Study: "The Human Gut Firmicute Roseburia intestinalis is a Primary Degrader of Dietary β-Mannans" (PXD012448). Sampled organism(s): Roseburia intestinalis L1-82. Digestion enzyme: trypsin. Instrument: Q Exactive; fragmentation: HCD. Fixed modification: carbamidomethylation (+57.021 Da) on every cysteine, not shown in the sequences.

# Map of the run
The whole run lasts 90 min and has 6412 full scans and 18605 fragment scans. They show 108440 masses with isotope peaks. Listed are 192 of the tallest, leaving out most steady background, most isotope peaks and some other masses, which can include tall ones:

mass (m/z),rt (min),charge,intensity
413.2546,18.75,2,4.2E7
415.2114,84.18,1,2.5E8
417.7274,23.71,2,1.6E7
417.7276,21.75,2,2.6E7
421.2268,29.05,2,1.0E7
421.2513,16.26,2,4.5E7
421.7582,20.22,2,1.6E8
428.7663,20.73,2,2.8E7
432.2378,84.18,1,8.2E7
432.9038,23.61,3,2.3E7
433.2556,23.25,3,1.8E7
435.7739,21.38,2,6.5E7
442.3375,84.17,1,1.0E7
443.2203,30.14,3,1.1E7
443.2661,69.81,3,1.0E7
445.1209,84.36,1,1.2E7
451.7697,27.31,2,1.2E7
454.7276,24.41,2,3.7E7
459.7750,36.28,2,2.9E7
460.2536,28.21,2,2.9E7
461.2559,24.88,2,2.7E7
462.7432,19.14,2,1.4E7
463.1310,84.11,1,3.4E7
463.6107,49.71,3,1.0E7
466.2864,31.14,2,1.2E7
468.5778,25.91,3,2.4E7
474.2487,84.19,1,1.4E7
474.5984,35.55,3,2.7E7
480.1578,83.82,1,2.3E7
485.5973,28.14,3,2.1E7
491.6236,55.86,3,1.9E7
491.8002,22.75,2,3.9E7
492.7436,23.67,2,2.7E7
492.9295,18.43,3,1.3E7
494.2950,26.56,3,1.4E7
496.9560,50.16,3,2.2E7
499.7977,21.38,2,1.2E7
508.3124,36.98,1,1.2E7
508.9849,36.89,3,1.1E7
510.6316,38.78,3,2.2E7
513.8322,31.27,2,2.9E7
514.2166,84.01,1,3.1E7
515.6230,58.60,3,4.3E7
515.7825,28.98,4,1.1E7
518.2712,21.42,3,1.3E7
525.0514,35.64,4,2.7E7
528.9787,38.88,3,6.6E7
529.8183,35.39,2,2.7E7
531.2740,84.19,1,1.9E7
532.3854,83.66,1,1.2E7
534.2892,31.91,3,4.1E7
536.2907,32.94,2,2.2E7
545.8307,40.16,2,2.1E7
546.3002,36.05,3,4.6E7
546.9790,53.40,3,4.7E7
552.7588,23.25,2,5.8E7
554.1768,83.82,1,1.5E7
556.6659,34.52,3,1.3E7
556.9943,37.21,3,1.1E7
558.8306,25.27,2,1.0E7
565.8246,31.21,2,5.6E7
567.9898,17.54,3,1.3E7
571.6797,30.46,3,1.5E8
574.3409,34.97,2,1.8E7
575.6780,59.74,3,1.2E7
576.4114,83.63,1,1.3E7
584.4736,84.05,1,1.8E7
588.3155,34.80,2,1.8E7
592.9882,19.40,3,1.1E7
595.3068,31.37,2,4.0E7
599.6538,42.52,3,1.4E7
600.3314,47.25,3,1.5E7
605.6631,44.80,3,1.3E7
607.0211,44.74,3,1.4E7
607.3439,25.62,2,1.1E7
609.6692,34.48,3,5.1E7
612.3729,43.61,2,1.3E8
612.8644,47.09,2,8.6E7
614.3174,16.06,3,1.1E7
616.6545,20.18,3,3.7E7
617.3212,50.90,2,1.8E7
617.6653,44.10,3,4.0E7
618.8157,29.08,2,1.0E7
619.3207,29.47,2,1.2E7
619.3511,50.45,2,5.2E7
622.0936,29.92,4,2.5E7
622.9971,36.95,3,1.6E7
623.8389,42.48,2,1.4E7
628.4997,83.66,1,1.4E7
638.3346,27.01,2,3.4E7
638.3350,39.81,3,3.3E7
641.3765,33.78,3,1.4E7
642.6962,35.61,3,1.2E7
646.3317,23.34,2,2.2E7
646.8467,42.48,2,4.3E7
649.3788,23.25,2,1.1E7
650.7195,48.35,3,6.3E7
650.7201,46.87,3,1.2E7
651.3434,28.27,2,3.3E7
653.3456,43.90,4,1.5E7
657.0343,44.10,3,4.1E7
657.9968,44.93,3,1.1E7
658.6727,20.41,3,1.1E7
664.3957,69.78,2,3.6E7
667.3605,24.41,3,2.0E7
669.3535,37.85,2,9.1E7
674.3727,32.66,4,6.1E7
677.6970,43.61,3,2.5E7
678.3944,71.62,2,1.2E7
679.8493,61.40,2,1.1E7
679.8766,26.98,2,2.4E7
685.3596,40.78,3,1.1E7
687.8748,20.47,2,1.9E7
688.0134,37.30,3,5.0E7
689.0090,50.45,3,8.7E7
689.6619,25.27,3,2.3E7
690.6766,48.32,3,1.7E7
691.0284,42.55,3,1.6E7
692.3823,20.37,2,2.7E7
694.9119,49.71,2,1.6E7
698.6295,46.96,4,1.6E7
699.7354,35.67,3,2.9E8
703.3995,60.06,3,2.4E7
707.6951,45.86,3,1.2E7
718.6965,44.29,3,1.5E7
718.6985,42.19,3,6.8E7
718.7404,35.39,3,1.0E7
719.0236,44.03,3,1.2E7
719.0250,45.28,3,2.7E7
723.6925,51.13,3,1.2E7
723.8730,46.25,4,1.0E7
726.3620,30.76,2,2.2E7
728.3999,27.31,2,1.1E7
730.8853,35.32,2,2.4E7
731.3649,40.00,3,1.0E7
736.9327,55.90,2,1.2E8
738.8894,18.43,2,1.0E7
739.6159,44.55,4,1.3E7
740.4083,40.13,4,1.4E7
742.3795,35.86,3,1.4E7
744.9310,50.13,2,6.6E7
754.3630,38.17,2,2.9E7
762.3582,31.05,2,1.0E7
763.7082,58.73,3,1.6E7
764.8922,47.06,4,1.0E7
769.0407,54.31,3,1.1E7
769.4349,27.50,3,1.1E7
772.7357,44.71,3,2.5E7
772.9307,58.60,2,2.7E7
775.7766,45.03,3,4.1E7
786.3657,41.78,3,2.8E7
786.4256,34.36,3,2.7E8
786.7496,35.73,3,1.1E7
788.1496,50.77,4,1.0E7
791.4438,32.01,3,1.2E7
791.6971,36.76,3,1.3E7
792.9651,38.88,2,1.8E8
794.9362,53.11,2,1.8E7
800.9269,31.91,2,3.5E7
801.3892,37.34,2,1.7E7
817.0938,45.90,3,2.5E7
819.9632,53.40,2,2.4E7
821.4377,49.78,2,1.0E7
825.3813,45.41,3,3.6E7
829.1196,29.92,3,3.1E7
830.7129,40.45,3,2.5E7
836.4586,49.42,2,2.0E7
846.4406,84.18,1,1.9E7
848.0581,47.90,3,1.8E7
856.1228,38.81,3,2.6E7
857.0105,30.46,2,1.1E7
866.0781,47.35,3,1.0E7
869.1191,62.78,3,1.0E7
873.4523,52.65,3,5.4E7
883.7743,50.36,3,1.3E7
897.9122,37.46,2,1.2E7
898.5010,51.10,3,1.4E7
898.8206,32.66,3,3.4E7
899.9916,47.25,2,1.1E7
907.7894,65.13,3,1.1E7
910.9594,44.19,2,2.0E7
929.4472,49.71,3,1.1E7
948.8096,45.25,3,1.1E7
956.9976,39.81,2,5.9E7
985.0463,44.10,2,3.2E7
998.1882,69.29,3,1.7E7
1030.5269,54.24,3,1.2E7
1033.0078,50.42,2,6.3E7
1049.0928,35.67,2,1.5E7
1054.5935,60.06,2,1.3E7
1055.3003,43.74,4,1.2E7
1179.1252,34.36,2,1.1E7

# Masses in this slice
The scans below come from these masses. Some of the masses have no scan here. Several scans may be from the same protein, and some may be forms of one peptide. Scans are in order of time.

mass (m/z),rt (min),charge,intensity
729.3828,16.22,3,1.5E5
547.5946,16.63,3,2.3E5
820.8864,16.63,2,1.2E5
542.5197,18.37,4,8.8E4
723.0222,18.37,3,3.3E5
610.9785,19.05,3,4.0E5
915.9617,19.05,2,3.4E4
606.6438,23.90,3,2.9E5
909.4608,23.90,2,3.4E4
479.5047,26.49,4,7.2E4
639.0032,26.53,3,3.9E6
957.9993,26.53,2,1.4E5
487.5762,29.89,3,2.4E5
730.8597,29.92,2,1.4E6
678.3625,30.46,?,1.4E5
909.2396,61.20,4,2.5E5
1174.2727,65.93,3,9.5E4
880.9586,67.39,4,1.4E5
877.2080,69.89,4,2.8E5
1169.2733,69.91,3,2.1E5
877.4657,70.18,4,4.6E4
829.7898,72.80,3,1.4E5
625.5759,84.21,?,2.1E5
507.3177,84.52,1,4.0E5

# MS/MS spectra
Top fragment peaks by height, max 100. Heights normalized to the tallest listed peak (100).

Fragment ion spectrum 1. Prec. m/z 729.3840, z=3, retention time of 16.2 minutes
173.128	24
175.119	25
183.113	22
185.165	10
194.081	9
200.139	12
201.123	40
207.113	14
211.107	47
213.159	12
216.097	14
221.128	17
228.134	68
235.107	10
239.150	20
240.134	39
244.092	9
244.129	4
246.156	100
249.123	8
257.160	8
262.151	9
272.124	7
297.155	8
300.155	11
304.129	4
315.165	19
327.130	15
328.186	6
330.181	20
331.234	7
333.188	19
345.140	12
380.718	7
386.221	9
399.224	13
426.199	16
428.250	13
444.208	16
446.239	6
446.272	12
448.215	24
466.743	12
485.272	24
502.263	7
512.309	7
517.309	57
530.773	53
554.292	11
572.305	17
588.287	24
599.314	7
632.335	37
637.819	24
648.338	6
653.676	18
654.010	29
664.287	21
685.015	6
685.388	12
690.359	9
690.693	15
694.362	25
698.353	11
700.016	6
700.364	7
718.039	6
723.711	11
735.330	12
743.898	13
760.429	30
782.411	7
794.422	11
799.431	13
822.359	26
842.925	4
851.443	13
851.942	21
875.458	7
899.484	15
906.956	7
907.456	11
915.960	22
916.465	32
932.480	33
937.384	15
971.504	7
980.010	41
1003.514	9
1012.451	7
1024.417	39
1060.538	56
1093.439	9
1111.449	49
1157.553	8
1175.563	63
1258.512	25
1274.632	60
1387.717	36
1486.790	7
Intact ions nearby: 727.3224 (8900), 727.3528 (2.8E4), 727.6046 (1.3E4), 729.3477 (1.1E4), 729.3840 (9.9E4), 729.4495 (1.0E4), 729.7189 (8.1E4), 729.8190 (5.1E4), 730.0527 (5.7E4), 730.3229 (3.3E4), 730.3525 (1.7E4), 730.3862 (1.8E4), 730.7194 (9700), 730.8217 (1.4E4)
Best candidate: VQKENTVIVDGAGDKDAIASR (high)
Protein: Chaperonin GroEL (groL, A0AAQ2Z755)
Peak annotations: internal TV-CO = 173.128, y1 = 175.119, internal TV-H2O = 183.113, internal VI-CO = 185.165, a2 = 200.139, internal TV = 201.123, b2-NH3 = 211.107, internal VI = 213.159, internal NT = 216.097, b2 = 228.134, internal EN = 244.092, internal DK = 244.129, internal QK = 257.160, y2 = 262.151, internal VDG = 272.124, internal NTV-H2O = 297.155, internal DAI = 300.155, internal NTV = 315.165, internal ENT-H2O = 327.130, internal IVD = 328.186, y3 = 333.188, internal ENT = 345.140, y7++ = 380.718, internal NTVI = 428.250, internal ENTV = 444.208, y4 = 446.272, y9++ = 466.743, b4 = 485.272, y10++ = 502.263, y5 = 517.309, y11++ = 530.773, y12++ = 588.287, b5 = 599.314, y6 = 632.335, y13++ = 637.819, y19+++ = 653.676, y19+++ isotope = 654.010, y14++ = 694.362, b6 = 700.364, prec-NH3+++ = 723.711, y15++ = 743.898, y7 = 760.429, b7-NH3 = 782.411, y16++ = 794.422, b7 = 799.431, y17-NH3++ = 842.925, y17++ = 851.443, y17++ isotope = 851.942, y8 = 875.458, y18-H2O++ = 906.956, y18-NH3++ = 907.456, y18++ = 915.960, y18++ isotope = 916.465, y9 = 932.480, y19-NH3++ = 971.504, y19++ = 980.010, y10 = 1003.514, y11 = 1060.538, y12-H2O = 1157.553, y12 = 1175.563, y13 = 1274.632, y14 = 1387.717, y15 = 1486.790

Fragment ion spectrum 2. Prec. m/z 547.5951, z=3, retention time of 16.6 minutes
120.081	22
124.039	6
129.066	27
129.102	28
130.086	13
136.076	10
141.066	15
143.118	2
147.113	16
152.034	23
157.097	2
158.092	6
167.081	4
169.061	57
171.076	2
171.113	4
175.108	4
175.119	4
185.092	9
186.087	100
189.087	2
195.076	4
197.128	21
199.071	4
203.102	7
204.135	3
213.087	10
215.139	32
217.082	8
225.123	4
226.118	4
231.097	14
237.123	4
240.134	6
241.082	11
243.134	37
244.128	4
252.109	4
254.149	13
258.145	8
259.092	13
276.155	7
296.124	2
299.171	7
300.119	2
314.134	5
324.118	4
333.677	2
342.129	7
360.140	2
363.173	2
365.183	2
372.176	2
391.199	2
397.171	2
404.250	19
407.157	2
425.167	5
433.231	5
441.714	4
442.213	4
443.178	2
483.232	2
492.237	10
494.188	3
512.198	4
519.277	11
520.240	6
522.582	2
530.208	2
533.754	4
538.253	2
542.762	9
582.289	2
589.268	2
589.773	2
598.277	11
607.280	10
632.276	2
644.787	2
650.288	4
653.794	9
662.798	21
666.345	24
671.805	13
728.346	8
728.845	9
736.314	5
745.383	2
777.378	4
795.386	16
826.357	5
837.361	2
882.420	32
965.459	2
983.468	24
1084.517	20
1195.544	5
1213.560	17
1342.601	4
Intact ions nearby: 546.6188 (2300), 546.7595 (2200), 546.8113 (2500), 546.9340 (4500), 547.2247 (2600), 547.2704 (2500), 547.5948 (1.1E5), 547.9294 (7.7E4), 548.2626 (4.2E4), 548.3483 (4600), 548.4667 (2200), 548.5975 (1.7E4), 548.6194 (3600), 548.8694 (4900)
Best candidate: GQIEETTSEFDKEK (high)
Protein: Chaperonin GroEL (groL, A0AAQ2Z755)
Peak annotations: Imm-F = 120.081, y1-H2O = 129.102, y1-NH3 = 130.086, y1 = 147.113, a2 = 158.092, b2-NH3 = 169.061, internal TS-H2O = 171.076, internal TT-CO = 175.108, internal TT-H2O = 185.092, b2 = 186.087, internal TS = 189.087, internal SE-H2O = 199.071, internal TT = 203.102, internal ET-H2O = 213.087, internal IE-CO = 215.139, internal SE = 217.082, internal IE-H2O = 225.123, internal ET = 231.097, internal EE-H2O = 241.082, internal IE = 243.134, internal DK = 244.128, y2-H2O = 258.145, internal EE = 259.092, y2 = 276.155, b3 = 299.171, y5++ = 333.677, internal EET-H2O = 342.129, internal EET = 360.140, internal IEE = 372.176, internal FDK = 391.199, y3 = 404.250, y7++ = 441.714, y7++ isotope = 442.213, y8-H2O++ = 483.232, y8++ = 492.237, y4 = 519.277, internal EFDK = 520.240, y9-H2O++ = 533.754, y9++ = 542.762, y10-H2O++ = 598.277, y10++ = 607.280, y11-H2O++ = 662.798, y5 = 666.345, y11++ = 671.805, y12++ = 728.346, y12++ isotope = 728.845, y6-H2O = 777.378, y6 = 795.386, y7 = 882.420, y8-H2O = 965.459, y8 = 983.468, y9 = 1084.517, y10-H2O = 1195.544, y10 = 1213.560, y11 = 1342.601

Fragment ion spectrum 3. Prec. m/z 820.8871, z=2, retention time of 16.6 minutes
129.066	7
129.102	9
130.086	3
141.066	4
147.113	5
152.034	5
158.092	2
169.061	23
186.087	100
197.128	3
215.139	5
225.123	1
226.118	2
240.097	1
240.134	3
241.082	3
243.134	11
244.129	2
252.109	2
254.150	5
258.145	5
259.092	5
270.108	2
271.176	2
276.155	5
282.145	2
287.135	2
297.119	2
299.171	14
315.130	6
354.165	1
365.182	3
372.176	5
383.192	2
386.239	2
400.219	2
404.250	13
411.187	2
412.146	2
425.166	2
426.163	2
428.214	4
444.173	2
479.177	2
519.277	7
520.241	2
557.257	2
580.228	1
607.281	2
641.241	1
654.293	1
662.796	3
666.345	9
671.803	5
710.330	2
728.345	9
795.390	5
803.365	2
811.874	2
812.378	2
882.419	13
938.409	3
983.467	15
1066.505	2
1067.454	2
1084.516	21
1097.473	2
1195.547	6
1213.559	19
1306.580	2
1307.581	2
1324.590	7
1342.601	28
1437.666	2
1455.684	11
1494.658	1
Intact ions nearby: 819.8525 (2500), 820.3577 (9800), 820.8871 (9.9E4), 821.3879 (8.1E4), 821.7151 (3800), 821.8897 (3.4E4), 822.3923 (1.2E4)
The same neutral mass as scan 2, at another charge and at about the same time. The peaks in common include scan 2's y7, y8, y9, y10, y10++, y11, y11++ and y12++.
Best candidate: GQIEETTSEFDKEK (high)
Protein: Chaperonin GroEL (groL, A0AAQ2Z755)
Peak annotations: y1-H2O = 129.102, y1-NH3 = 130.086, y1 = 147.113, a2 = 158.092, b2-NH3 = 169.061, b2 = 186.087, internal IE-CO = 215.139, internal IE-H2O = 225.123, internal EE-H2O = 241.082, internal IE = 243.134, internal DK = 244.129, y2-H2O = 258.145, internal EE = 259.092, a3 = 271.176, y2 = 276.155, b3-NH3 = 282.145, b3 = 299.171, internal IEE-H2O = 354.165, internal IEE = 372.176, y3-H2O = 386.239, a4 = 400.219, y3 = 404.250, b4-NH3 = 411.187, b4 = 428.214, internal SEFD = 479.177, y4 = 519.277, internal EFDK = 520.241, b5 = 557.257, y10++ = 607.281, y11-H2O++ = 662.796, y5 = 666.345, y11++ = 671.803, y12++ = 728.345, y6 = 795.390, prec-H2O++ = 811.874, prec-NH3++ = 812.378, y7 = 882.419, y8 = 983.467, y9-H2O = 1066.505, y9 = 1084.516, y10-H2O = 1195.547, y10 = 1213.559, y11-H2O = 1324.590, y11 = 1342.601, y12-H2O = 1437.666, y12 = 1455.684, b13 = 1494.658

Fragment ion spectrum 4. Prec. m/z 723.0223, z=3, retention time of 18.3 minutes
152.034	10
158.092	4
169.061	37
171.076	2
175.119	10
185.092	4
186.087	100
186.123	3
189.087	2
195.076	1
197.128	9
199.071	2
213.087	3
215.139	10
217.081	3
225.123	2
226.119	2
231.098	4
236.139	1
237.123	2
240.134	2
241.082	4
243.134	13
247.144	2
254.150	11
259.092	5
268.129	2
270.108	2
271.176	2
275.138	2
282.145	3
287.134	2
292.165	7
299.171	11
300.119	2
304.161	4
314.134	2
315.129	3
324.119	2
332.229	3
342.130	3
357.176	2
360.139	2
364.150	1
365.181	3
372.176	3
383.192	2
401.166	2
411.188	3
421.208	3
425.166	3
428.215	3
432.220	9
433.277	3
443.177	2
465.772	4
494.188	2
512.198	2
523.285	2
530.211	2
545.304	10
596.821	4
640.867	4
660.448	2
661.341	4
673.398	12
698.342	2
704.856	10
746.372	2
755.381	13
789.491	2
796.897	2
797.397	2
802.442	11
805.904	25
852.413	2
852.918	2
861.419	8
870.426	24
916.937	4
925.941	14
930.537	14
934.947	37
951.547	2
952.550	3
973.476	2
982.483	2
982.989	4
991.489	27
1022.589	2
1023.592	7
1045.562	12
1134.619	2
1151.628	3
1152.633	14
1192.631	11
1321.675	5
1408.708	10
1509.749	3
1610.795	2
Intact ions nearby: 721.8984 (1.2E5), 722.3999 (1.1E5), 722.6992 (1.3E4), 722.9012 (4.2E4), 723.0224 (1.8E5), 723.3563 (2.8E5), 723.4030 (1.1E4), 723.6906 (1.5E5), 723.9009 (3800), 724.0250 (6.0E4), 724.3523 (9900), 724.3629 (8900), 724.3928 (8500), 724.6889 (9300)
Relative to scan 2, the neutral mass is about 526.28 Da heavier. Shared peaks include scan 2's b2 and b3. Moved by the same mass: that scan's y1 to 673.398 (y5 here), y2 to 802.442 (y6 here), y3 to 930.537 (y7 here), y4 to 1045.562 (y8 here), y5 to 1192.631 (y9 here).
Best candidate: GQIEETTSEFDKEKLQER (high)
Protein: Chaperonin GroEL (groL, A0AAQ2Z755)
Peak annotations: a2 = 158.092, b2-NH3 = 169.061, internal TS-H2O = 171.076, y1 = 175.119, b2 = 186.087, internal TS = 189.087, internal SE-H2O = 199.071, internal ET-H2O = 213.087, internal IE-CO = 215.139, internal SE = 217.081, internal IE-H2O = 225.123, internal ET = 231.098, internal EE-H2O = 241.082, internal IE = 243.134, internal EE = 259.092, a3 = 271.176, b3-NH3 = 282.145, y2-NH3 = 287.134, b3 = 299.171, y2 = 304.161, internal EET-H2O = 342.130, internal EET = 360.139, internal SEF = 364.150, internal IEE = 372.176, b4-NH3 = 411.188, b4 = 428.215, y3 = 432.220, y7++ = 465.772, y8++ = 523.285, y4 = 545.304, y9++ = 596.821, y10++ = 661.341, y5 = 673.398, y11++ = 704.856, y12-H2O++ = 746.372, y12++ = 755.381, y13-H2O++ = 796.897, y13-NH3++ = 797.397, y6 = 802.442, y13++ = 805.904, y14-H2O++ = 861.419, y14++ = 870.426, y15-H2O++ = 925.941, y7 = 930.537, y15++ = 934.947, y16-H2O++ = 982.483, y16-H2O++ isotope = 982.989, y16++ = 991.489, y8 = 1045.562, y9 = 1192.631, y10 = 1321.675, y11 = 1408.708, y12 = 1509.749, y13 = 1610.795

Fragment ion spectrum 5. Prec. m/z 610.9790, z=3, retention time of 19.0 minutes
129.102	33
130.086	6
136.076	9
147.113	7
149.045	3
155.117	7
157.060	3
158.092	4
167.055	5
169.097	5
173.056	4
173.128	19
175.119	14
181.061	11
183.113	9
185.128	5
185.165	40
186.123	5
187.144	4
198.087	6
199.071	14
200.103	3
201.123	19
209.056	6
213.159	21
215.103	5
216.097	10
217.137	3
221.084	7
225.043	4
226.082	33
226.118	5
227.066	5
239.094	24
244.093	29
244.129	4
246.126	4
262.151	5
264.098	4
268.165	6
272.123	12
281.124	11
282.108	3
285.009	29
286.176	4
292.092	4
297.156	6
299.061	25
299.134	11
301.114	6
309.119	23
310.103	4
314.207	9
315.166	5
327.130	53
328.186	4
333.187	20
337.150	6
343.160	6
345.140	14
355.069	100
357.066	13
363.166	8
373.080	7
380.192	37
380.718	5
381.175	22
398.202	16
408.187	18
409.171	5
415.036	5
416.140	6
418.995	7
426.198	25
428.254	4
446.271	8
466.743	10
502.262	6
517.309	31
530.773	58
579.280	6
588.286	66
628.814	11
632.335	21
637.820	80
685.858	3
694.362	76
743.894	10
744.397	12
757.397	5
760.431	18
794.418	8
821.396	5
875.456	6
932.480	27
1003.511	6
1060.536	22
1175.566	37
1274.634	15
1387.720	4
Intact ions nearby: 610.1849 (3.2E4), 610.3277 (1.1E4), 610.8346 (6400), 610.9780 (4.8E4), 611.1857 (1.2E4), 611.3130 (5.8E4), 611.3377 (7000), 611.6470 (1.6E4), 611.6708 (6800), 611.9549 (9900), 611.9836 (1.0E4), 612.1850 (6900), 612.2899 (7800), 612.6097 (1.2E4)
Against scan 1, this peptide measures about 355.21 Da lighter. Recurring here: scan 1's y12, y12++, y13, y13++, y14, y14++, y15++ and y16++. Shifted by that mass: scan 1's b5 to 244.093 (b2 here), b6 to 345.140 (b3 here).
Best candidate: ENTVIVDGAGDKDAIASR (high)
Protein: Chaperonin GroEL (groL, A0AAQ2Z755)
Peak annotations: y1-NH3 = 158.092, internal DG = 173.056, internal TV-CO = 173.128, y1 = 175.119, internal TV-H2O = 183.113, internal AI = 185.128, internal VI-CO = 185.165, internal TV = 201.123, internal VI = 213.159, internal VD = 215.103, a2 = 216.097, b2-H2O = 226.082, b2-NH3 = 227.066, b2 = 244.093, internal DK = 244.129, y2 = 262.151, internal VDG = 272.123, internal NTV-H2O = 297.156, internal DGAG = 301.114, internal TVI = 314.207, internal NTV = 315.166, b3-H2O = 327.130, internal IVD = 328.186, y3 = 333.187, internal VDGA = 343.160, b3 = 345.140, y7++ = 380.718, b4-H2O = 426.198, y4 = 446.271, y9++ = 466.743, y10++ = 502.262, y5 = 517.309, y11++ = 530.773, y12-H2O++ = 579.280, y12++ = 588.286, y13-H2O++ = 628.814, y6 = 632.335, y13++ = 637.820, y14++ = 694.362, y15++ = 743.894, y15++ isotope = 744.397, y7 = 760.431, y16++ = 794.418, y8 = 875.456, y9 = 932.480, y10 = 1003.511, y11 = 1060.536, y12 = 1175.566, y13 = 1274.634, y14 = 1387.720

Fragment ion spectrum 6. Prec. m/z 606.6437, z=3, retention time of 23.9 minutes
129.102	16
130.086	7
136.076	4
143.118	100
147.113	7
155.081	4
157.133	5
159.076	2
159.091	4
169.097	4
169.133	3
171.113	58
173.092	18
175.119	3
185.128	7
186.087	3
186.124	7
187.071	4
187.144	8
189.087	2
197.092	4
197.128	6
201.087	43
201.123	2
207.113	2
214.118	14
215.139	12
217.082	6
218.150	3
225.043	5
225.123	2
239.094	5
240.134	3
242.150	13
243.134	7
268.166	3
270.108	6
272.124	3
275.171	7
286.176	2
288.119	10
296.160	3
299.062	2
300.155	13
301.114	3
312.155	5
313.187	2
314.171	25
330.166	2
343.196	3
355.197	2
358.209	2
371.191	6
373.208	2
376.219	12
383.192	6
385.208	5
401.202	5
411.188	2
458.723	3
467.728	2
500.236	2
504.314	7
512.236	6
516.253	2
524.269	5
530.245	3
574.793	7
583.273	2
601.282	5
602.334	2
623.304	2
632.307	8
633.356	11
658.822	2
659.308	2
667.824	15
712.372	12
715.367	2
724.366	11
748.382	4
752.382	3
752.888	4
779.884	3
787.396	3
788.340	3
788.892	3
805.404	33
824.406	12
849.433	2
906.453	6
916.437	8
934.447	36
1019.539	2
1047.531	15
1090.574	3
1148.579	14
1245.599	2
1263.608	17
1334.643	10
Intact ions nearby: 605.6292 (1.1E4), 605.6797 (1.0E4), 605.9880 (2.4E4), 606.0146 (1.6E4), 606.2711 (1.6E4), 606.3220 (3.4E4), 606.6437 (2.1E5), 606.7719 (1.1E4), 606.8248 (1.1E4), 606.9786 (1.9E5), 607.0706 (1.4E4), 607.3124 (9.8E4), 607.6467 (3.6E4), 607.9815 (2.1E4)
Best candidate: AVAELADTLEGDEKTGAK (high)
Protein: Chaperonin GroEL (groL, A0AAQ2Z755)
Peak annotations: y1-H2O = 129.102, y1-NH3 = 130.086, a2 = 143.118, y1 = 147.113, internal LA-CO = 157.133, internal TG = 159.076, b2 = 171.113, internal AE-CO = 173.092, internal LA = 185.128, internal AD = 187.071, internal TL-CO = 187.144, internal DT-CO = 189.087, internal TL-H2O = 197.128, internal AE = 201.087, y2-NH3 = 201.123, internal TL = 215.139, internal DT = 217.082, y2 = 218.150, internal EL-H2O = 225.123, b3 = 242.150, internal EL = 243.134, internal ADT-H2O = 270.108, y3 = 275.171, internal ADT = 288.119, internal AEL-H2O = 296.160, internal VAE = 300.155, internal DTL-H2O = 312.155, internal AEL = 314.171, internal DTL = 330.166, a4 = 343.196, y4-H2O = 358.209, b4 = 371.191, y4 = 376.219, internal AELA = 385.208, internal LADT = 401.202, y9-H2O++ = 458.723, y9++ = 467.728, y5 = 504.314, y10++ = 524.269, y11++ = 574.793, y12-H2O++ = 623.304, y12++ = 632.307, y6 = 633.356, y13-H2O++ = 658.822, y13-NH3++ = 659.308, y13++ = 667.824, y14-H2O++ = 715.367, y14++ = 724.366, y7 = 748.382, y15-H2O++ = 779.884, y8-H2O = 787.396, y15++ = 788.892, y8 = 805.404, y16++ = 824.406, y9-H2O = 916.437, y9 = 934.447, y10 = 1047.531, y11 = 1148.579, y12-H2O = 1245.599, y12 = 1263.608, y13 = 1334.643

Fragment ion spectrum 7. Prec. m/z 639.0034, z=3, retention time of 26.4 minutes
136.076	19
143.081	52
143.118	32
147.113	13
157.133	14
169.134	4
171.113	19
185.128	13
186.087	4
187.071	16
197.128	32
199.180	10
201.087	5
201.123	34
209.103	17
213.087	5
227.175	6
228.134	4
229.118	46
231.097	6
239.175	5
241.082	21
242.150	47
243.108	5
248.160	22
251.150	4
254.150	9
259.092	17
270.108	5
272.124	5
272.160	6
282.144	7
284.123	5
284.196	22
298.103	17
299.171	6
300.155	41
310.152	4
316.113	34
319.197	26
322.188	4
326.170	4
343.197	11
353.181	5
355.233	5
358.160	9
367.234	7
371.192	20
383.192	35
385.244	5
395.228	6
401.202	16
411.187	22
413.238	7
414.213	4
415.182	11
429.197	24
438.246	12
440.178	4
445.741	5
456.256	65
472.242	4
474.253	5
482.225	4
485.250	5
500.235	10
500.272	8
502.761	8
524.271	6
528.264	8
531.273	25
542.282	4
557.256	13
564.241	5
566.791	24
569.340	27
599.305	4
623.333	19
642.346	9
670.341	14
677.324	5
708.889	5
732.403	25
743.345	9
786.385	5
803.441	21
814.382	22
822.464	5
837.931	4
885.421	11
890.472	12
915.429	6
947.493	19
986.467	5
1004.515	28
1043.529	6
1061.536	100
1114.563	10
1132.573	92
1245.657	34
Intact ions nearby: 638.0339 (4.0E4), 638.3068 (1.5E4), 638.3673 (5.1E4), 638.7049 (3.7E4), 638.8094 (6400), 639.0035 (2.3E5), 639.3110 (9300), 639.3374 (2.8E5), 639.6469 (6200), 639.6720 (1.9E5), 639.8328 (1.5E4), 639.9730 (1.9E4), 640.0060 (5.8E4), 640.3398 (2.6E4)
Best candidate: AAVEEGIIAGGGSAYIHATK (high)
Protein: Chaperonin GroEL (groL, A0AAQ2Z755)
Peak annotations: Imm-Y = 136.076, b2 = 143.081, internal AV-CO = 143.118, y1 = 147.113, internal IA-CO = 157.133, internal AV = 171.113, internal IA = 185.128, internal AGG = 186.087, internal EG = 187.071, internal II-CO = 199.180, internal VE-CO = 201.123, internal HA = 209.103, internal II = 227.175, internal VE = 229.118, internal EE-CO = 231.097, internal EE-H2O = 241.082, b3 = 242.150, internal AGGG = 243.108, y2 = 248.160, internal IH = 251.150, internal EE = 259.092, internal AVE-H2O = 282.144, internal GII = 284.196, internal EEG-H2O = 298.103, internal IAGG = 299.171, internal AVE = 300.155, internal HAT = 310.152, internal EEG = 316.113, y3 = 319.197, internal IHA = 322.188, a4 = 343.197, b4-H2O = 353.181, internal GIIA = 355.233, internal VEE = 358.160, b4 = 371.192, internal EGII = 413.238, internal YIH = 414.213, internal VEEG = 415.182, internal AVEE = 429.197, y4-H2O = 438.246, y8++ = 445.741, y4 = 456.256, a5 = 472.242, y9++ = 474.253, b5-H2O = 482.225, internal AYIH = 485.250, b5 = 500.235, y10++ = 502.761, y11++ = 531.273, b6 = 557.256, y12++ = 566.791, y5 = 569.340, y13++ = 623.333, a7 = 642.346, b7 = 670.341, y6 = 732.403, y7 = 803.441, y8 = 890.472, y9 = 947.493, y10 = 1004.515, y11-H2O = 1043.529, y11 = 1061.536, y12-H2O = 1114.563, y12 = 1132.573, y13 = 1245.657

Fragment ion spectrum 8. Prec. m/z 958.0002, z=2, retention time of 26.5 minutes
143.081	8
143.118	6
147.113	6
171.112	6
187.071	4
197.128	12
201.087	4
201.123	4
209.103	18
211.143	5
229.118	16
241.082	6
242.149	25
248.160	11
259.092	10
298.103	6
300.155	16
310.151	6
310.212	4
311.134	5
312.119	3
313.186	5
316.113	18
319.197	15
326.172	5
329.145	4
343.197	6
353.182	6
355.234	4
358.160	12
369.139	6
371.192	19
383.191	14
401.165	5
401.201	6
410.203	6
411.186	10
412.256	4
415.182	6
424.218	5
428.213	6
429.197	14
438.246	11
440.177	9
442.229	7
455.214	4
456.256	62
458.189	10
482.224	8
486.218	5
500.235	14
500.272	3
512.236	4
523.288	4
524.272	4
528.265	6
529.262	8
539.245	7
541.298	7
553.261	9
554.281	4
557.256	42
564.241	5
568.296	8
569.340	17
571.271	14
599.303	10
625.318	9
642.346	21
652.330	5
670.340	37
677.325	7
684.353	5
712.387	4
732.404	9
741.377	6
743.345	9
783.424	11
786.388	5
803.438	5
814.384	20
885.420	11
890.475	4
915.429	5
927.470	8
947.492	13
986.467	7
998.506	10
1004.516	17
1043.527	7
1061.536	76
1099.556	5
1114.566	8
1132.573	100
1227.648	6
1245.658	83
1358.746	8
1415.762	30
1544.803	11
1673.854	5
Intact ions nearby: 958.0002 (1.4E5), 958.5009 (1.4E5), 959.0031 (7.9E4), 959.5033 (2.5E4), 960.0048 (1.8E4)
The same neutral mass as scan 7, at another charge and at about the same time. Shared peaks include scan 7's y6, y7, y8, y9, y10, y11, y12 and y13.
Best candidate: AAVEEGIIAGGGSAYIHATK (high)
Protein: Chaperonin GroEL (groL, A0AAQ2Z755)
Peak annotations: b2 = 143.081, internal AV-CO = 143.118, y1 = 147.113, internal AV = 171.112, internal EG = 187.071, internal VE-CO = 201.123, internal HA = 209.103, internal VE = 229.118, internal EE-H2O = 241.082, b3 = 242.149, y2 = 248.160, internal EE = 259.092, internal EEG-H2O = 298.103, internal AVE = 300.155, internal HAT = 310.151, internal EEG = 316.113, y3 = 319.197, a4 = 343.197, b4-H2O = 353.182, internal GIIA = 355.234, internal VEE = 358.160, b4 = 371.192, internal VEEG = 415.182, internal AVEE = 429.197, y4-H2O = 438.246, y4 = 456.256, b5-H2O = 482.224, b5 = 500.235, a6 = 529.262, b6-H2O = 539.245, b6 = 557.256, y5 = 569.340, a7 = 642.346, b7-H2O = 652.330, b7 = 670.340, y6 = 732.404, b8 = 783.424, y7 = 803.438, y8 = 890.475, y9 = 947.492, y10 = 1004.516, y11-H2O = 1043.527, y11 = 1061.536, y12-H2O = 1114.566, y12 = 1132.573, y13-H2O = 1227.648, y13 = 1245.658, y14 = 1358.746, y15 = 1415.762, y16 = 1544.803, y17 = 1673.854

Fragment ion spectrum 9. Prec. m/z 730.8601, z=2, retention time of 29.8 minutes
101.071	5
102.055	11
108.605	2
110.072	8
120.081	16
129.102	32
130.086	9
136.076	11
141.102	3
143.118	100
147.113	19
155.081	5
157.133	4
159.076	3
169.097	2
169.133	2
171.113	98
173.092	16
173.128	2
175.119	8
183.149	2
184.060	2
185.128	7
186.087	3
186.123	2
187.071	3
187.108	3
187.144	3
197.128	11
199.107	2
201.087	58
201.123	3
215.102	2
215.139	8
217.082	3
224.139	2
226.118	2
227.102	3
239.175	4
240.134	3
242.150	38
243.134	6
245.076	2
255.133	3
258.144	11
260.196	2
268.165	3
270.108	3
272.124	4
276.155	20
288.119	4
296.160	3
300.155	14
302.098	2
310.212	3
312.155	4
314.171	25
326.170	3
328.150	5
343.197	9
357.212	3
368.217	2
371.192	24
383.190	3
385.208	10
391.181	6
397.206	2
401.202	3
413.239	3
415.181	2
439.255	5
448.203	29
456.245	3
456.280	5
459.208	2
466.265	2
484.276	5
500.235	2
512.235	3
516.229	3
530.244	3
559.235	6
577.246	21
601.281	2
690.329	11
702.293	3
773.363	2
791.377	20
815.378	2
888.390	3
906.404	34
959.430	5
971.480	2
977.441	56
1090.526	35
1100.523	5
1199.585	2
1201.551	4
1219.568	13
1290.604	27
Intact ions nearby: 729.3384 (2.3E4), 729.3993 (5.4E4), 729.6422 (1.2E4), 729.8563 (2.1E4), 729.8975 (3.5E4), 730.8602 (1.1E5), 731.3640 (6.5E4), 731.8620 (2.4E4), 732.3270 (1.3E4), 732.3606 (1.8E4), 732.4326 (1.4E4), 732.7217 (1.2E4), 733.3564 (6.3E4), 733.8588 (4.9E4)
Compared with scan 6, the neutral mass is about 357.20 Da lighter. Recurring here: scan 6's b2, b3, b4 and y1. Moved by the same mass: that scan's y6 to 276.155 (y2 here), y7 to 391.181 (y3 here), y8 to 448.203 (y4 here), y9 to 577.246 (y5 here), y10 to 690.329 (y6 here).
Best candidate: AVAELADTLEGDEK (high)
Protein: Chaperonin GroEL (groL, A0AAQ2Z755)
Peak annotations: Imm-E = 102.055, y1-H2O = 129.102, y1-NH3 = 130.086, a2 = 143.118, y1 = 147.113, internal LA-CO = 157.133, internal AD-CO = 159.076, b2 = 171.113, internal AE-CO = 173.092, internal LA = 185.128, internal AD = 187.071, internal TL-CO = 187.144, internal TL-H2O = 197.128, internal AE = 201.087, internal TL = 215.139, internal DT = 217.082, b3-H2O = 224.139, b3 = 242.150, internal EL = 243.134, internal DE = 245.076, y2-H2O = 258.144, internal ADT-H2O = 270.108, y2 = 276.155, internal ADT = 288.119, internal AEL-H2O = 296.160, internal VAE = 300.155, internal EGD = 302.098, internal AEL = 314.171, a4 = 343.197, b4 = 371.192, internal AELA = 385.208, y3 = 391.181, internal LADT = 401.202, internal VAEL = 413.239, internal LEGD = 415.181, y4 = 448.203, a5 = 456.280, internal DTLE = 459.208, b5-H2O = 466.265, b5 = 484.276, y5-H2O = 559.235, y5 = 577.246, y11-H2O++ = 601.281, y6 = 690.329, y7-H2O = 773.363, y7 = 791.377, y8-H2O = 888.390, y8 = 906.404, y9-H2O = 959.430, y9 = 977.441, y10 = 1090.526, y11-H2O = 1201.551, y11 = 1219.568, y12 = 1290.604

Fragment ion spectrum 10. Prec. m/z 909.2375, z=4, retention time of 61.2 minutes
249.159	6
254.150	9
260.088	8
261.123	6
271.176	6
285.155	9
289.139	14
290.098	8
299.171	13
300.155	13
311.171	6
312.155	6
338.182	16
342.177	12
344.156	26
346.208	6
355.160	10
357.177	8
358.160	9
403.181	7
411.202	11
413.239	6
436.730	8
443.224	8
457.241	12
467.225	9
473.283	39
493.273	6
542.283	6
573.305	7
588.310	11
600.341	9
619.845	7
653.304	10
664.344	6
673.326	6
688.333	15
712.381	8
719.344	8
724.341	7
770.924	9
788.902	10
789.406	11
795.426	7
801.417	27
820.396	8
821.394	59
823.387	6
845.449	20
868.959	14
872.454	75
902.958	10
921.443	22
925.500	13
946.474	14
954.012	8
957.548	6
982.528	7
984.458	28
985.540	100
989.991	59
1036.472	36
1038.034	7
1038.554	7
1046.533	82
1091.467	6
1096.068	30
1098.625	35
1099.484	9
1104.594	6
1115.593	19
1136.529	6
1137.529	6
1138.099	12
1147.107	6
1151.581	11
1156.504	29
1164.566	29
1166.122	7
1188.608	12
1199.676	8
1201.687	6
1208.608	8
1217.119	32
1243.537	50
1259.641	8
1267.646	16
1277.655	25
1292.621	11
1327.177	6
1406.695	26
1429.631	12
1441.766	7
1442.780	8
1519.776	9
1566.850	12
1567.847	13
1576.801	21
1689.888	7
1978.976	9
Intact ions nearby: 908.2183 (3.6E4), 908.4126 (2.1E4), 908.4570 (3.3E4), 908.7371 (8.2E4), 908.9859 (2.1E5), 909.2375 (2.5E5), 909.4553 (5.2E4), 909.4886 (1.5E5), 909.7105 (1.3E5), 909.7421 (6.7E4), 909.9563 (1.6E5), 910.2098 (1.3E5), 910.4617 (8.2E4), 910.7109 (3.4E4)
Best candidate: KAMLEDIAILTGGQVISSDLGLELKDTTMDQLGR selected as M+2 (high)
Protein: Chaperonin GroEL (groL, A0AAQ2Z755)
Peak annotations: internal GQV = 285.155, internal SSD = 290.098, internal QLG = 299.171, internal DIA = 300.155, internal GGQV = 342.177, internal TGGQ = 344.156, internal DQL = 357.177, internal LED = 358.160, internal ISSD = 403.181, internal DIAI = 413.239, b8++ = 436.730, y4 = 473.283, b9++ = 493.273, b5 = 573.305, y5 = 588.310, b11++ = 600.341, b12-H2O++ = 619.845, b6 = 688.333, b14-H2O++ = 712.381, y6 = 719.344, b15++ = 770.924, y14++ = 788.902, y14++ isotope = 789.406, b7 = 801.417, y7 = 820.396, y7 isotope = 821.394, y15++ = 845.449, b8 = 872.454, y16++ = 902.958, y8 = 921.443, y17++ = 946.474, a9 = 957.548, b9 = 985.540, y18++ = 989.991, y9 = 1036.472, y19++ = 1046.533, y20++ = 1096.068, b10 = 1098.625, b22-H2O++ = 1104.594, y21-NH3++ = 1151.581, y10 = 1164.566, y22++ = 1188.608, b11 = 1199.676, y23-NH3++ = 1208.608, y23++ = 1217.119, y11-H2O = 1259.641, y24++ = 1267.646, y11 = 1277.655, y12 = 1406.695, b14 = 1441.766, b14 isotope = 1442.780, y13 = 1519.776, y14 = 1576.801, y15 = 1689.888, y18 = 1978.976

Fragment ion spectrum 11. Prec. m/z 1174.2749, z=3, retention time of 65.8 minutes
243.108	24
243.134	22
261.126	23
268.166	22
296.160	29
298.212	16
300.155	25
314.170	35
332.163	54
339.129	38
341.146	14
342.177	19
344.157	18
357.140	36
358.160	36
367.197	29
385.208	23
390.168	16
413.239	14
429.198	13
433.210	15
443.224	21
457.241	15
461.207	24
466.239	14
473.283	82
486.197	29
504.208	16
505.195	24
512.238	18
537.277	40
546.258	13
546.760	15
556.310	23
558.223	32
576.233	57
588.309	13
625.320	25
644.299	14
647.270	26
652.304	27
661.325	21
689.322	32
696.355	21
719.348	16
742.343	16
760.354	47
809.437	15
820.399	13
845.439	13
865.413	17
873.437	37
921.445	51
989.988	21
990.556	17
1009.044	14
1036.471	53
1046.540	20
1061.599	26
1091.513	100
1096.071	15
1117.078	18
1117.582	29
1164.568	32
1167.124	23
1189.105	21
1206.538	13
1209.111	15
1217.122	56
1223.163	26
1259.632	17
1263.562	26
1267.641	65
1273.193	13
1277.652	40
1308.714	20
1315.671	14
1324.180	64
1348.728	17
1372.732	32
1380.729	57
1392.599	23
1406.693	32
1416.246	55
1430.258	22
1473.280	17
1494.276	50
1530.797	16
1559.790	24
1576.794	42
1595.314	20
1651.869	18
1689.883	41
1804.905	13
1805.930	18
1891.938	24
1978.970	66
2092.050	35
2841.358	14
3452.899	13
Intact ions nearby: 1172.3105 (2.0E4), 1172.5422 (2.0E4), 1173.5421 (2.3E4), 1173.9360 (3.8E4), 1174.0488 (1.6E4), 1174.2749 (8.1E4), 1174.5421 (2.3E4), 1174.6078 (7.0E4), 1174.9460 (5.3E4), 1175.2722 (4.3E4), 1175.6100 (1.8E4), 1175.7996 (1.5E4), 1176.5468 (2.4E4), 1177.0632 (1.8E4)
Best candidate: AM(+15.99)LEDIAILTGGQVISSDLGLELKDTTMDQLGR selected as M+1 (high)
Protein: Chaperonin GroEL (groL, A0AAQ2Z755)
Peak annotations: internal GGQ = 243.108, internal LE = 243.134, internal M(+15.99)L = 261.126, b3-CH4SO = 268.166, internal IAI = 298.212, internal DIA = 300.155, b3 = 332.163, internal GGQV = 342.177, internal TGGQ = 344.157, internal LED = 358.160, internal M(+15.99)LE = 390.168, internal DIAI = 413.239, internal EDIA = 429.198, a4 = 433.210, b4 = 461.207, y4 = 473.283, internal M(+15.99)LED = 505.195, b5-CH4SO = 512.238, b5-H2O = 558.223, b5 = 576.233, y5 = 588.309, b6-CH4SO = 625.320, a6 = 661.325, b6 = 689.322, b7-CH4SO = 696.355, y6 = 719.348, b7-H2O = 742.343, b7 = 760.354, b8-CH4SO = 809.437, y7 = 820.399, y15++ = 845.439, b8 = 873.437, y8 = 921.445, y18++ = 989.988, y9 = 1036.471, y19++ = 1046.540, y20++ = 1096.071, y10 = 1164.568, y23++ = 1217.122, y11-H2O = 1259.632, y24++ = 1267.641, y11 = 1277.652, y25-NH3++ = 1315.671, y25++ = 1324.180, y26++ = 1380.729, y12 = 1406.693, y27++ = 1416.246, y14 = 1576.794, y15 = 1689.883, y16 = 1804.905, y17 = 1891.938, y18 = 1978.970, y19 = 2092.050

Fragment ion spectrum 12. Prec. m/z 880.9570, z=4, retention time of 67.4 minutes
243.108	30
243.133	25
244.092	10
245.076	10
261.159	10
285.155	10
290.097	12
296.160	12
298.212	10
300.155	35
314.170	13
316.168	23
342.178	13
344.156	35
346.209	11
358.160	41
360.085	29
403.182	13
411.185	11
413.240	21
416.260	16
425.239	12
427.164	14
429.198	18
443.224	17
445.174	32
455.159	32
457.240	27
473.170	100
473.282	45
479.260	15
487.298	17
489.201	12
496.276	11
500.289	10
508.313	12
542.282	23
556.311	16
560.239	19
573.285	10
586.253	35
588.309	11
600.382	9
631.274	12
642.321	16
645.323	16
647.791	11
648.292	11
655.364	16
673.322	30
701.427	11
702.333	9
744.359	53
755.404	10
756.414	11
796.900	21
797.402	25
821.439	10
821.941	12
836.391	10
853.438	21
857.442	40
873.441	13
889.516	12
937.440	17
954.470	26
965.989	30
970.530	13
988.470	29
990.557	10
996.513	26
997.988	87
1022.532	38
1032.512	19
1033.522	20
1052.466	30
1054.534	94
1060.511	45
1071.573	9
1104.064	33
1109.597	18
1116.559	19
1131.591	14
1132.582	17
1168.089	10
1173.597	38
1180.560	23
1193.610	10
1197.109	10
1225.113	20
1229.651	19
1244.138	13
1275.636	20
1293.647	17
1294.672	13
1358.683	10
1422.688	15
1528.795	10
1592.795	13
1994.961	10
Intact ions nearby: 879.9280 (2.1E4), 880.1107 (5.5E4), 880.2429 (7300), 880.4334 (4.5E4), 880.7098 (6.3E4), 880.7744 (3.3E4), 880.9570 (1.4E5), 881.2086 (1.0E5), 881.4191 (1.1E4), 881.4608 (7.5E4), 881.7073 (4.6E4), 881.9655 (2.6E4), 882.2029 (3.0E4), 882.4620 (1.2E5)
Best candidate: AMLEDIAILTGGQVISSDLGLELKDTTM(+15.99)DQLGR selected as M+1 (high)
Protein: Chaperonin GroEL (groL, A0AAQ2Z755)
Peak annotations: internal GGQ = 243.108, internal GQV = 285.155, internal SSD = 290.097, internal IAI = 298.212, internal DIA = 300.155, b3 = 316.168, internal GGQV = 342.178, internal TGGQ = 344.156, internal LED = 358.160, internal ISSD = 403.182, internal DIAI = 413.240, internal EDIA = 429.198, y4 = 473.282, internal MLED = 489.201, b5 = 560.239, y5 = 588.309, a6 = 645.323, b6 = 673.322, b7 = 744.359, y14++ = 796.900, y14++ isotope = 797.402, y15-CH4SO++ = 821.439, y15-CH4SO++ isotope = 821.941, y7 = 836.391, y15++ = 853.438, b8 = 857.442, y8-CH4SO = 873.441, y8 = 937.440, y17++ = 954.470, y18-CH4SO++ = 965.989, b9 = 970.530, y9-CH4SO = 988.470, y18++ = 997.988, y19-CH4SO++ = 1022.532, y9 = 1052.466, y19++ = 1054.534, b10 = 1071.573, y20++ = 1104.064, y10-CH4SO = 1116.559, y21++ = 1168.089, y10 = 1180.560, y23++ = 1225.113, y11-CH4SO = 1229.651, y24++ = 1275.636, y11 = 1293.647, y12-CH4SO = 1358.683, y12 = 1422.688, y14-CH4SO = 1528.795, y14 = 1592.795, y18 = 1994.961

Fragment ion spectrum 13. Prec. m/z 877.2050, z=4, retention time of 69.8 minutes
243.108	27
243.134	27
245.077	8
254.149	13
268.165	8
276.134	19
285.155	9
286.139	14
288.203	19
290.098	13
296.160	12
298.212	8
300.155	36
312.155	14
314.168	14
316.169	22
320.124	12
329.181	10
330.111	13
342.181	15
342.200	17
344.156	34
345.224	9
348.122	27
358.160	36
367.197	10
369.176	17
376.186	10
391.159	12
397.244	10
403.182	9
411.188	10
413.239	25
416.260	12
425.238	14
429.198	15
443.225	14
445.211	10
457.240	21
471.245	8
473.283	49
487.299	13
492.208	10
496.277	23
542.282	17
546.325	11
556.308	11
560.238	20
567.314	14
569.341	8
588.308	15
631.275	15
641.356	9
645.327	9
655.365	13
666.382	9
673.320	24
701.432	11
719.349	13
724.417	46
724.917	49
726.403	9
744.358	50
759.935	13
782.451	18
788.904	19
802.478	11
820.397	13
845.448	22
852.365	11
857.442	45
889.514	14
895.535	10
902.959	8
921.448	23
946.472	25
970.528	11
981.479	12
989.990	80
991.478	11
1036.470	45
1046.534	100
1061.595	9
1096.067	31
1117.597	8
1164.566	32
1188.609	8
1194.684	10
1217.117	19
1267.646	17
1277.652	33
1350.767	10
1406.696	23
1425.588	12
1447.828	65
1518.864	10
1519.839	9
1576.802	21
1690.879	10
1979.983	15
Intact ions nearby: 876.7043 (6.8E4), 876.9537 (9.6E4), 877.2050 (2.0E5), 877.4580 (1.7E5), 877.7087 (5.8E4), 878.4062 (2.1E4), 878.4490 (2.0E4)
Best candidate: AMLEDIAILTGGQVISSDLGLELKDTTMDQLGR selected as M+2 (high)
Protein: Chaperonin GroEL (groL, A0AAQ2Z755)
Peak annotations: internal GGQ = 243.108, internal LE = 243.134, internal ED = 245.077, internal GQV = 285.155, internal DLG = 286.139, internal SSD = 290.098, internal IAI = 298.212, internal DIA = 300.155, b3 = 316.169, internal LTGG = 329.181, internal TMD-H2O = 330.111, internal TGGQ = 344.156, y3 = 345.224, internal TMD = 348.122, internal LED = 358.160, internal ISSD = 403.182, internal DIAI = 413.239, internal EDIA = 429.198, b4 = 445.211, internal LEDI = 471.245, y4 = 473.283, b5 = 560.238, y5 = 588.308, a6 = 645.327, b6 = 673.320, y6 = 719.349, b7 = 744.358, y14++ = 788.904, y7 = 820.397, y15++ = 845.448, b8 = 857.442, y16++ = 902.959, y8 = 921.448, y17++ = 946.472, b9 = 970.528, y18-NH3++ = 981.479, y18++ = 989.990, y9 = 1036.470, y19++ = 1046.534, y20++ = 1096.067, y10 = 1164.566, y22++ = 1188.609, y23++ = 1217.117, y24++ = 1267.646, y11 = 1277.652, y12 = 1406.696, y14 = 1576.802

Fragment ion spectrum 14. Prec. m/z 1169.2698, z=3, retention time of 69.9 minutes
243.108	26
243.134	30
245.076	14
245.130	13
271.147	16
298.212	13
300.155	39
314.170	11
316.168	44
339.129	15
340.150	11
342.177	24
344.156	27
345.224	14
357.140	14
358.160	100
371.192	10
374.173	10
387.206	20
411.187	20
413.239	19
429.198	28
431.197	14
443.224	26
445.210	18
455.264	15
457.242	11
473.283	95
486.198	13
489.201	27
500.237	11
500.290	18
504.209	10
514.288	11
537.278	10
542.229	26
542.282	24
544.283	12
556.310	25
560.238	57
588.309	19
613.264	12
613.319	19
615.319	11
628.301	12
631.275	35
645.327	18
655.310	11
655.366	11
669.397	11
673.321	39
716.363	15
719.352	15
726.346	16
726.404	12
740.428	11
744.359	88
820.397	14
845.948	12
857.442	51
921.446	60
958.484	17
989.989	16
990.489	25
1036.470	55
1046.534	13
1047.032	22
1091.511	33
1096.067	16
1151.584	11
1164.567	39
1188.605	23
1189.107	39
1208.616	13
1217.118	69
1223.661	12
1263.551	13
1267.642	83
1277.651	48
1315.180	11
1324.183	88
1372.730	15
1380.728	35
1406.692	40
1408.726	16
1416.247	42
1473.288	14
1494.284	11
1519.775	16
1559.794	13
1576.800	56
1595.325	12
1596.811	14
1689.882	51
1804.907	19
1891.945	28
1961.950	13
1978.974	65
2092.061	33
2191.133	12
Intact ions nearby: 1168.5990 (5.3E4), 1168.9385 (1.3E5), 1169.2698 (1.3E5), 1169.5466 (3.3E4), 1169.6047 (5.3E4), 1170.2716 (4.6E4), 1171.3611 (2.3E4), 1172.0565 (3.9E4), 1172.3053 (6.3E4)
Best candidate: AMLEDIAILTGGQVISSDLGLELKDTTMDQLGR selected as M+2 (high)
Protein: Chaperonin GroEL (groL, A0AAQ2Z755)
Peak annotations: internal GGQ = 243.108, internal LE = 243.134, internal ED = 245.076, internal ML = 245.130, internal IAI = 298.212, internal DIA = 300.155, b3 = 316.168, internal LED-H2O = 340.150, internal GGQV = 342.177, internal TGGQ = 344.156, y3 = 345.224, internal LED = 358.160, internal MLE = 374.173, internal DIAI = 413.239, internal EDIA = 429.198, b4 = 445.210, y4 = 473.283, internal MLED = 489.201, b5-H2O = 542.229, b5 = 560.238, y5 = 588.309, a6 = 645.327, b6-H2O = 655.310, b6 = 673.321, a7 = 716.363, y6 = 719.352, b7-H2O = 726.346, b7 = 744.359, y7 = 820.397, b8 = 857.442, y8 = 921.446, y18++ = 989.989, y18++ isotope = 990.489, y9 = 1036.470, y19++ = 1046.534, y19++ isotope = 1047.032, y20++ = 1096.067, y21-NH3++ = 1151.584, y10 = 1164.567, y22++ = 1188.605, y22++ isotope = 1189.107, y23++ = 1217.118, y24++ = 1267.642, y11 = 1277.651, y25-H2O++ = 1315.180, y25++ = 1324.183, y26++ = 1380.728, y12 = 1406.692, y27++ = 1416.247, y13 = 1519.775, y14 = 1576.800, y15 = 1689.882, y16 = 1804.907, y17 = 1891.945, y18-NH3 = 1961.950, y18 = 1978.974, y19 = 2092.061, y20 = 2191.133

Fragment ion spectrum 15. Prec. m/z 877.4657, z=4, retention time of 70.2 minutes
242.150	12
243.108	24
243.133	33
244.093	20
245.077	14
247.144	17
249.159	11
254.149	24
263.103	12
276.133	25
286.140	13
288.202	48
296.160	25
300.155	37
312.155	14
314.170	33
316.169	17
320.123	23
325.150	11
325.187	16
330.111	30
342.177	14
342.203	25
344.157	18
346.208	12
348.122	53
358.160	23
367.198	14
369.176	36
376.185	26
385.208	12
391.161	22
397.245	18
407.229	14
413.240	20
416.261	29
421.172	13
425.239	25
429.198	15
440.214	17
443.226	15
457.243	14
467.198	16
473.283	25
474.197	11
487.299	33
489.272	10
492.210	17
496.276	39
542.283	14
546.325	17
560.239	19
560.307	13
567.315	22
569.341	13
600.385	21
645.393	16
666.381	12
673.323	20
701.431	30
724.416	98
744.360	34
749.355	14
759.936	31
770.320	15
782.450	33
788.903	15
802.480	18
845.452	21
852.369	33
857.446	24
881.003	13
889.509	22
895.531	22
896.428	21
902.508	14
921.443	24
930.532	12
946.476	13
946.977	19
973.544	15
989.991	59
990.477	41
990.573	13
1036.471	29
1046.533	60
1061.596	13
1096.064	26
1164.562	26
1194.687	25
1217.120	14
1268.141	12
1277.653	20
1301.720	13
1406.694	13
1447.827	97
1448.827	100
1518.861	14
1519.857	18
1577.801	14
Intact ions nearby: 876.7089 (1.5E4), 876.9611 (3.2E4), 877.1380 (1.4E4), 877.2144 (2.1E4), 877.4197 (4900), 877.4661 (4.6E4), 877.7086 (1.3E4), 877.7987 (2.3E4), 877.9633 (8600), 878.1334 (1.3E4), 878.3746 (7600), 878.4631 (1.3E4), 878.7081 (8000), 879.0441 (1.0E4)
Best candidate: AMLEDIAILTGGQVISSDLGLELKDTTMDQLGR selected as M+3 (high)
Protein: Chaperonin GroEL (groL, A0AAQ2Z755)
Peak annotations: internal GGQ = 243.108, internal DLG = 286.140, internal DIA = 300.155, b3 = 316.169, internal TMD-H2O = 330.111, internal GGQV = 342.177, internal TGGQ = 344.157, internal TMD = 348.122, internal LED = 358.160, internal DIAI = 413.240, internal EDIA = 429.198, y4 = 473.283, b5 = 560.239, b6 = 673.323, b7 = 744.360, y14++ = 788.903, y15++ = 845.452, b8 = 857.446, y8 = 921.443, y17++ = 946.476, y17++ isotope = 946.977, y18++ = 989.991, y9 = 1036.471, y19++ = 1046.533, y20++ = 1096.064, y10 = 1164.562, y23++ = 1217.120, y11 = 1277.653, y12 = 1406.694

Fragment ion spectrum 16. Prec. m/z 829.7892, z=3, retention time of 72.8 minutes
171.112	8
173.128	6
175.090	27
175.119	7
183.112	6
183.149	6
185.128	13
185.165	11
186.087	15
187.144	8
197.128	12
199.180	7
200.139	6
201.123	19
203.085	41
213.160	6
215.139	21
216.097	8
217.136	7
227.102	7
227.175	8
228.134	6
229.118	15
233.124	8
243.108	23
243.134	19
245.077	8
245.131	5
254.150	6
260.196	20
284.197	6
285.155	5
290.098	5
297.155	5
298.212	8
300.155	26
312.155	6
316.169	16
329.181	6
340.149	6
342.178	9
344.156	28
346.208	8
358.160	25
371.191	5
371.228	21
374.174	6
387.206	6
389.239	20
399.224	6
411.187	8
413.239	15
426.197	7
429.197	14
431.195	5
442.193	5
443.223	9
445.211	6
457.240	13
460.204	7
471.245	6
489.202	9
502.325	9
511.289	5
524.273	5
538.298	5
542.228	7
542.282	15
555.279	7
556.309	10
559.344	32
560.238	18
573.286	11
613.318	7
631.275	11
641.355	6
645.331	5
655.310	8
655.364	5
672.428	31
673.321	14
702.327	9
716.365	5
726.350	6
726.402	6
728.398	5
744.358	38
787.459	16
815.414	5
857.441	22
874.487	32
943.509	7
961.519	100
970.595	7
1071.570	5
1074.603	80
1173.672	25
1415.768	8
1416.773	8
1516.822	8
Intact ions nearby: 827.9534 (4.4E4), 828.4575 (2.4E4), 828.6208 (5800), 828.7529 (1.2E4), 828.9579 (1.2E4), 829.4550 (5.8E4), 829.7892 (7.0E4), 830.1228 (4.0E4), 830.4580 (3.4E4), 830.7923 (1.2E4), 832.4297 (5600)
Best candidate: AMLEDIAILTGGQVISSDLGLELK selected as M+1 (high)
Protein: Chaperonin GroEL (groL, A0AAQ2Z755)
Peak annotations: internal LG = 171.112, internal IS-CO = 173.128, a2 = 175.090, internal IS-H2O = 183.112, internal IA = 185.128, internal VI-CO = 185.165, internal GQ = 186.087, internal LT-CO = 187.144, internal LT-H2O = 197.128, internal IL-CO = 199.180, internal QV-CO = 200.139, internal IS = 201.123, b2 = 203.085, internal VI = 213.160, internal LT = 215.139, internal TGG = 216.097, internal ML-CO = 217.136, internal IL = 227.175, internal QV = 228.134, internal DI = 229.118, internal GGQ = 243.108, internal LE = 243.134, internal ED = 245.077, internal ML = 245.131, y2 = 260.196, internal LGL = 284.197, internal GQV = 285.155, internal SSD = 290.098, internal IAI = 298.212, internal DIA = 300.155, b3 = 316.169, internal LTGG = 329.181, internal LED-H2O = 340.149, internal GGQV = 342.178, internal TGGQ = 344.156, internal LED = 358.160, y3-H2O = 371.228, internal MLE = 374.174, y3 = 389.239, internal DLGL = 399.224, internal DIAI = 413.239, internal EDIA = 429.197, b4 = 445.211, internal LEDI = 471.245, internal MLED = 489.202, y4 = 502.325, b5-H2O = 542.228, y5 = 559.344, b5 = 560.238, a6 = 645.331, b6-H2O = 655.310, y6 = 672.428, b6 = 673.321, a7 = 716.365, b7-H2O = 726.350, b7 = 744.358, y7 = 787.459, b8 = 857.441, y8 = 874.487, y9-H2O = 943.509, y9 = 961.519, b10 = 1071.570, y10 = 1074.603, y11 = 1173.672, y14 = 1415.768, y14 isotope = 1416.773, y15 = 1516.822

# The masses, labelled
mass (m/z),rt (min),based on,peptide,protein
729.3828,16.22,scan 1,VQKENTVIVDGAGDKDAIASR,groL
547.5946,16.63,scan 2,GQIEETTSEFDKEK,groL
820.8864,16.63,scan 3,GQIEETTSEFDKEK,groL
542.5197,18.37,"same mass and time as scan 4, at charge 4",GQIEETTSEFDKEKLQER,groL
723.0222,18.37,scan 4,GQIEETTSEFDKEKLQER,groL
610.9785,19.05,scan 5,ENTVIVDGAGDKDAIASR,groL
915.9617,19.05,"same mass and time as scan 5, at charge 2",ENTVIVDGAGDKDAIASR,groL
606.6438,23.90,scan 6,AVAELADTLEGDEKTGAK,groL
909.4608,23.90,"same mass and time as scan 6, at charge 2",AVAELADTLEGDEKTGAK,groL
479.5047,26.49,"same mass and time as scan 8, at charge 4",AAVEEGIIAGGGSAYIHATK,groL
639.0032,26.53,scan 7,AAVEEGIIAGGGSAYIHATK,groL
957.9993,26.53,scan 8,AAVEEGIIAGGGSAYIHATK,groL
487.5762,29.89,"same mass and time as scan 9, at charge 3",AVAELADTLEGDEK,groL
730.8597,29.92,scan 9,AVAELADTLEGDEK,groL
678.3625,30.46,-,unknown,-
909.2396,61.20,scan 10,KAMLEDIAILTGGQVISSDLGLELKDTTMDQLGR selected as M+2,groL
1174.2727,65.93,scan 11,AM(+15.99)LEDIAILTGGQVISSDLGLELKDTTMDQLGR selected as M+1,groL
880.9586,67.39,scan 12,AMLEDIAILTGGQVISSDLGLELKDTTM(+15.99)DQLGR selected as M+1,groL
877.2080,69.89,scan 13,AMLEDIAILTGGQVISSDLGLELKDTTMDQLGR selected as M+2,groL
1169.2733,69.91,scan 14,AMLEDIAILTGGQVISSDLGLELKDTTMDQLGR selected as M+2,groL
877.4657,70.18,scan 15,AMLEDIAILTGGQVISSDLGLELKDTTMDQLGR selected as M+3,groL
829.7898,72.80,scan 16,AMLEDIAILTGGQVISSDLGLELK selected as M+1,groL
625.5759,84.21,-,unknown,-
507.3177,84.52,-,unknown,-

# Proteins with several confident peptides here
- Scans 1, 2, 3, 4, 5, 6, 7, 8, 9, 10, 11, 12, 13, 14, 15 and 16: 10 peptides of Chaperonin GroEL (groL, A0AAQ2Z755). These scans cover residues 284-317, 323-343, 349-366 and 403-440 of its 540 residues.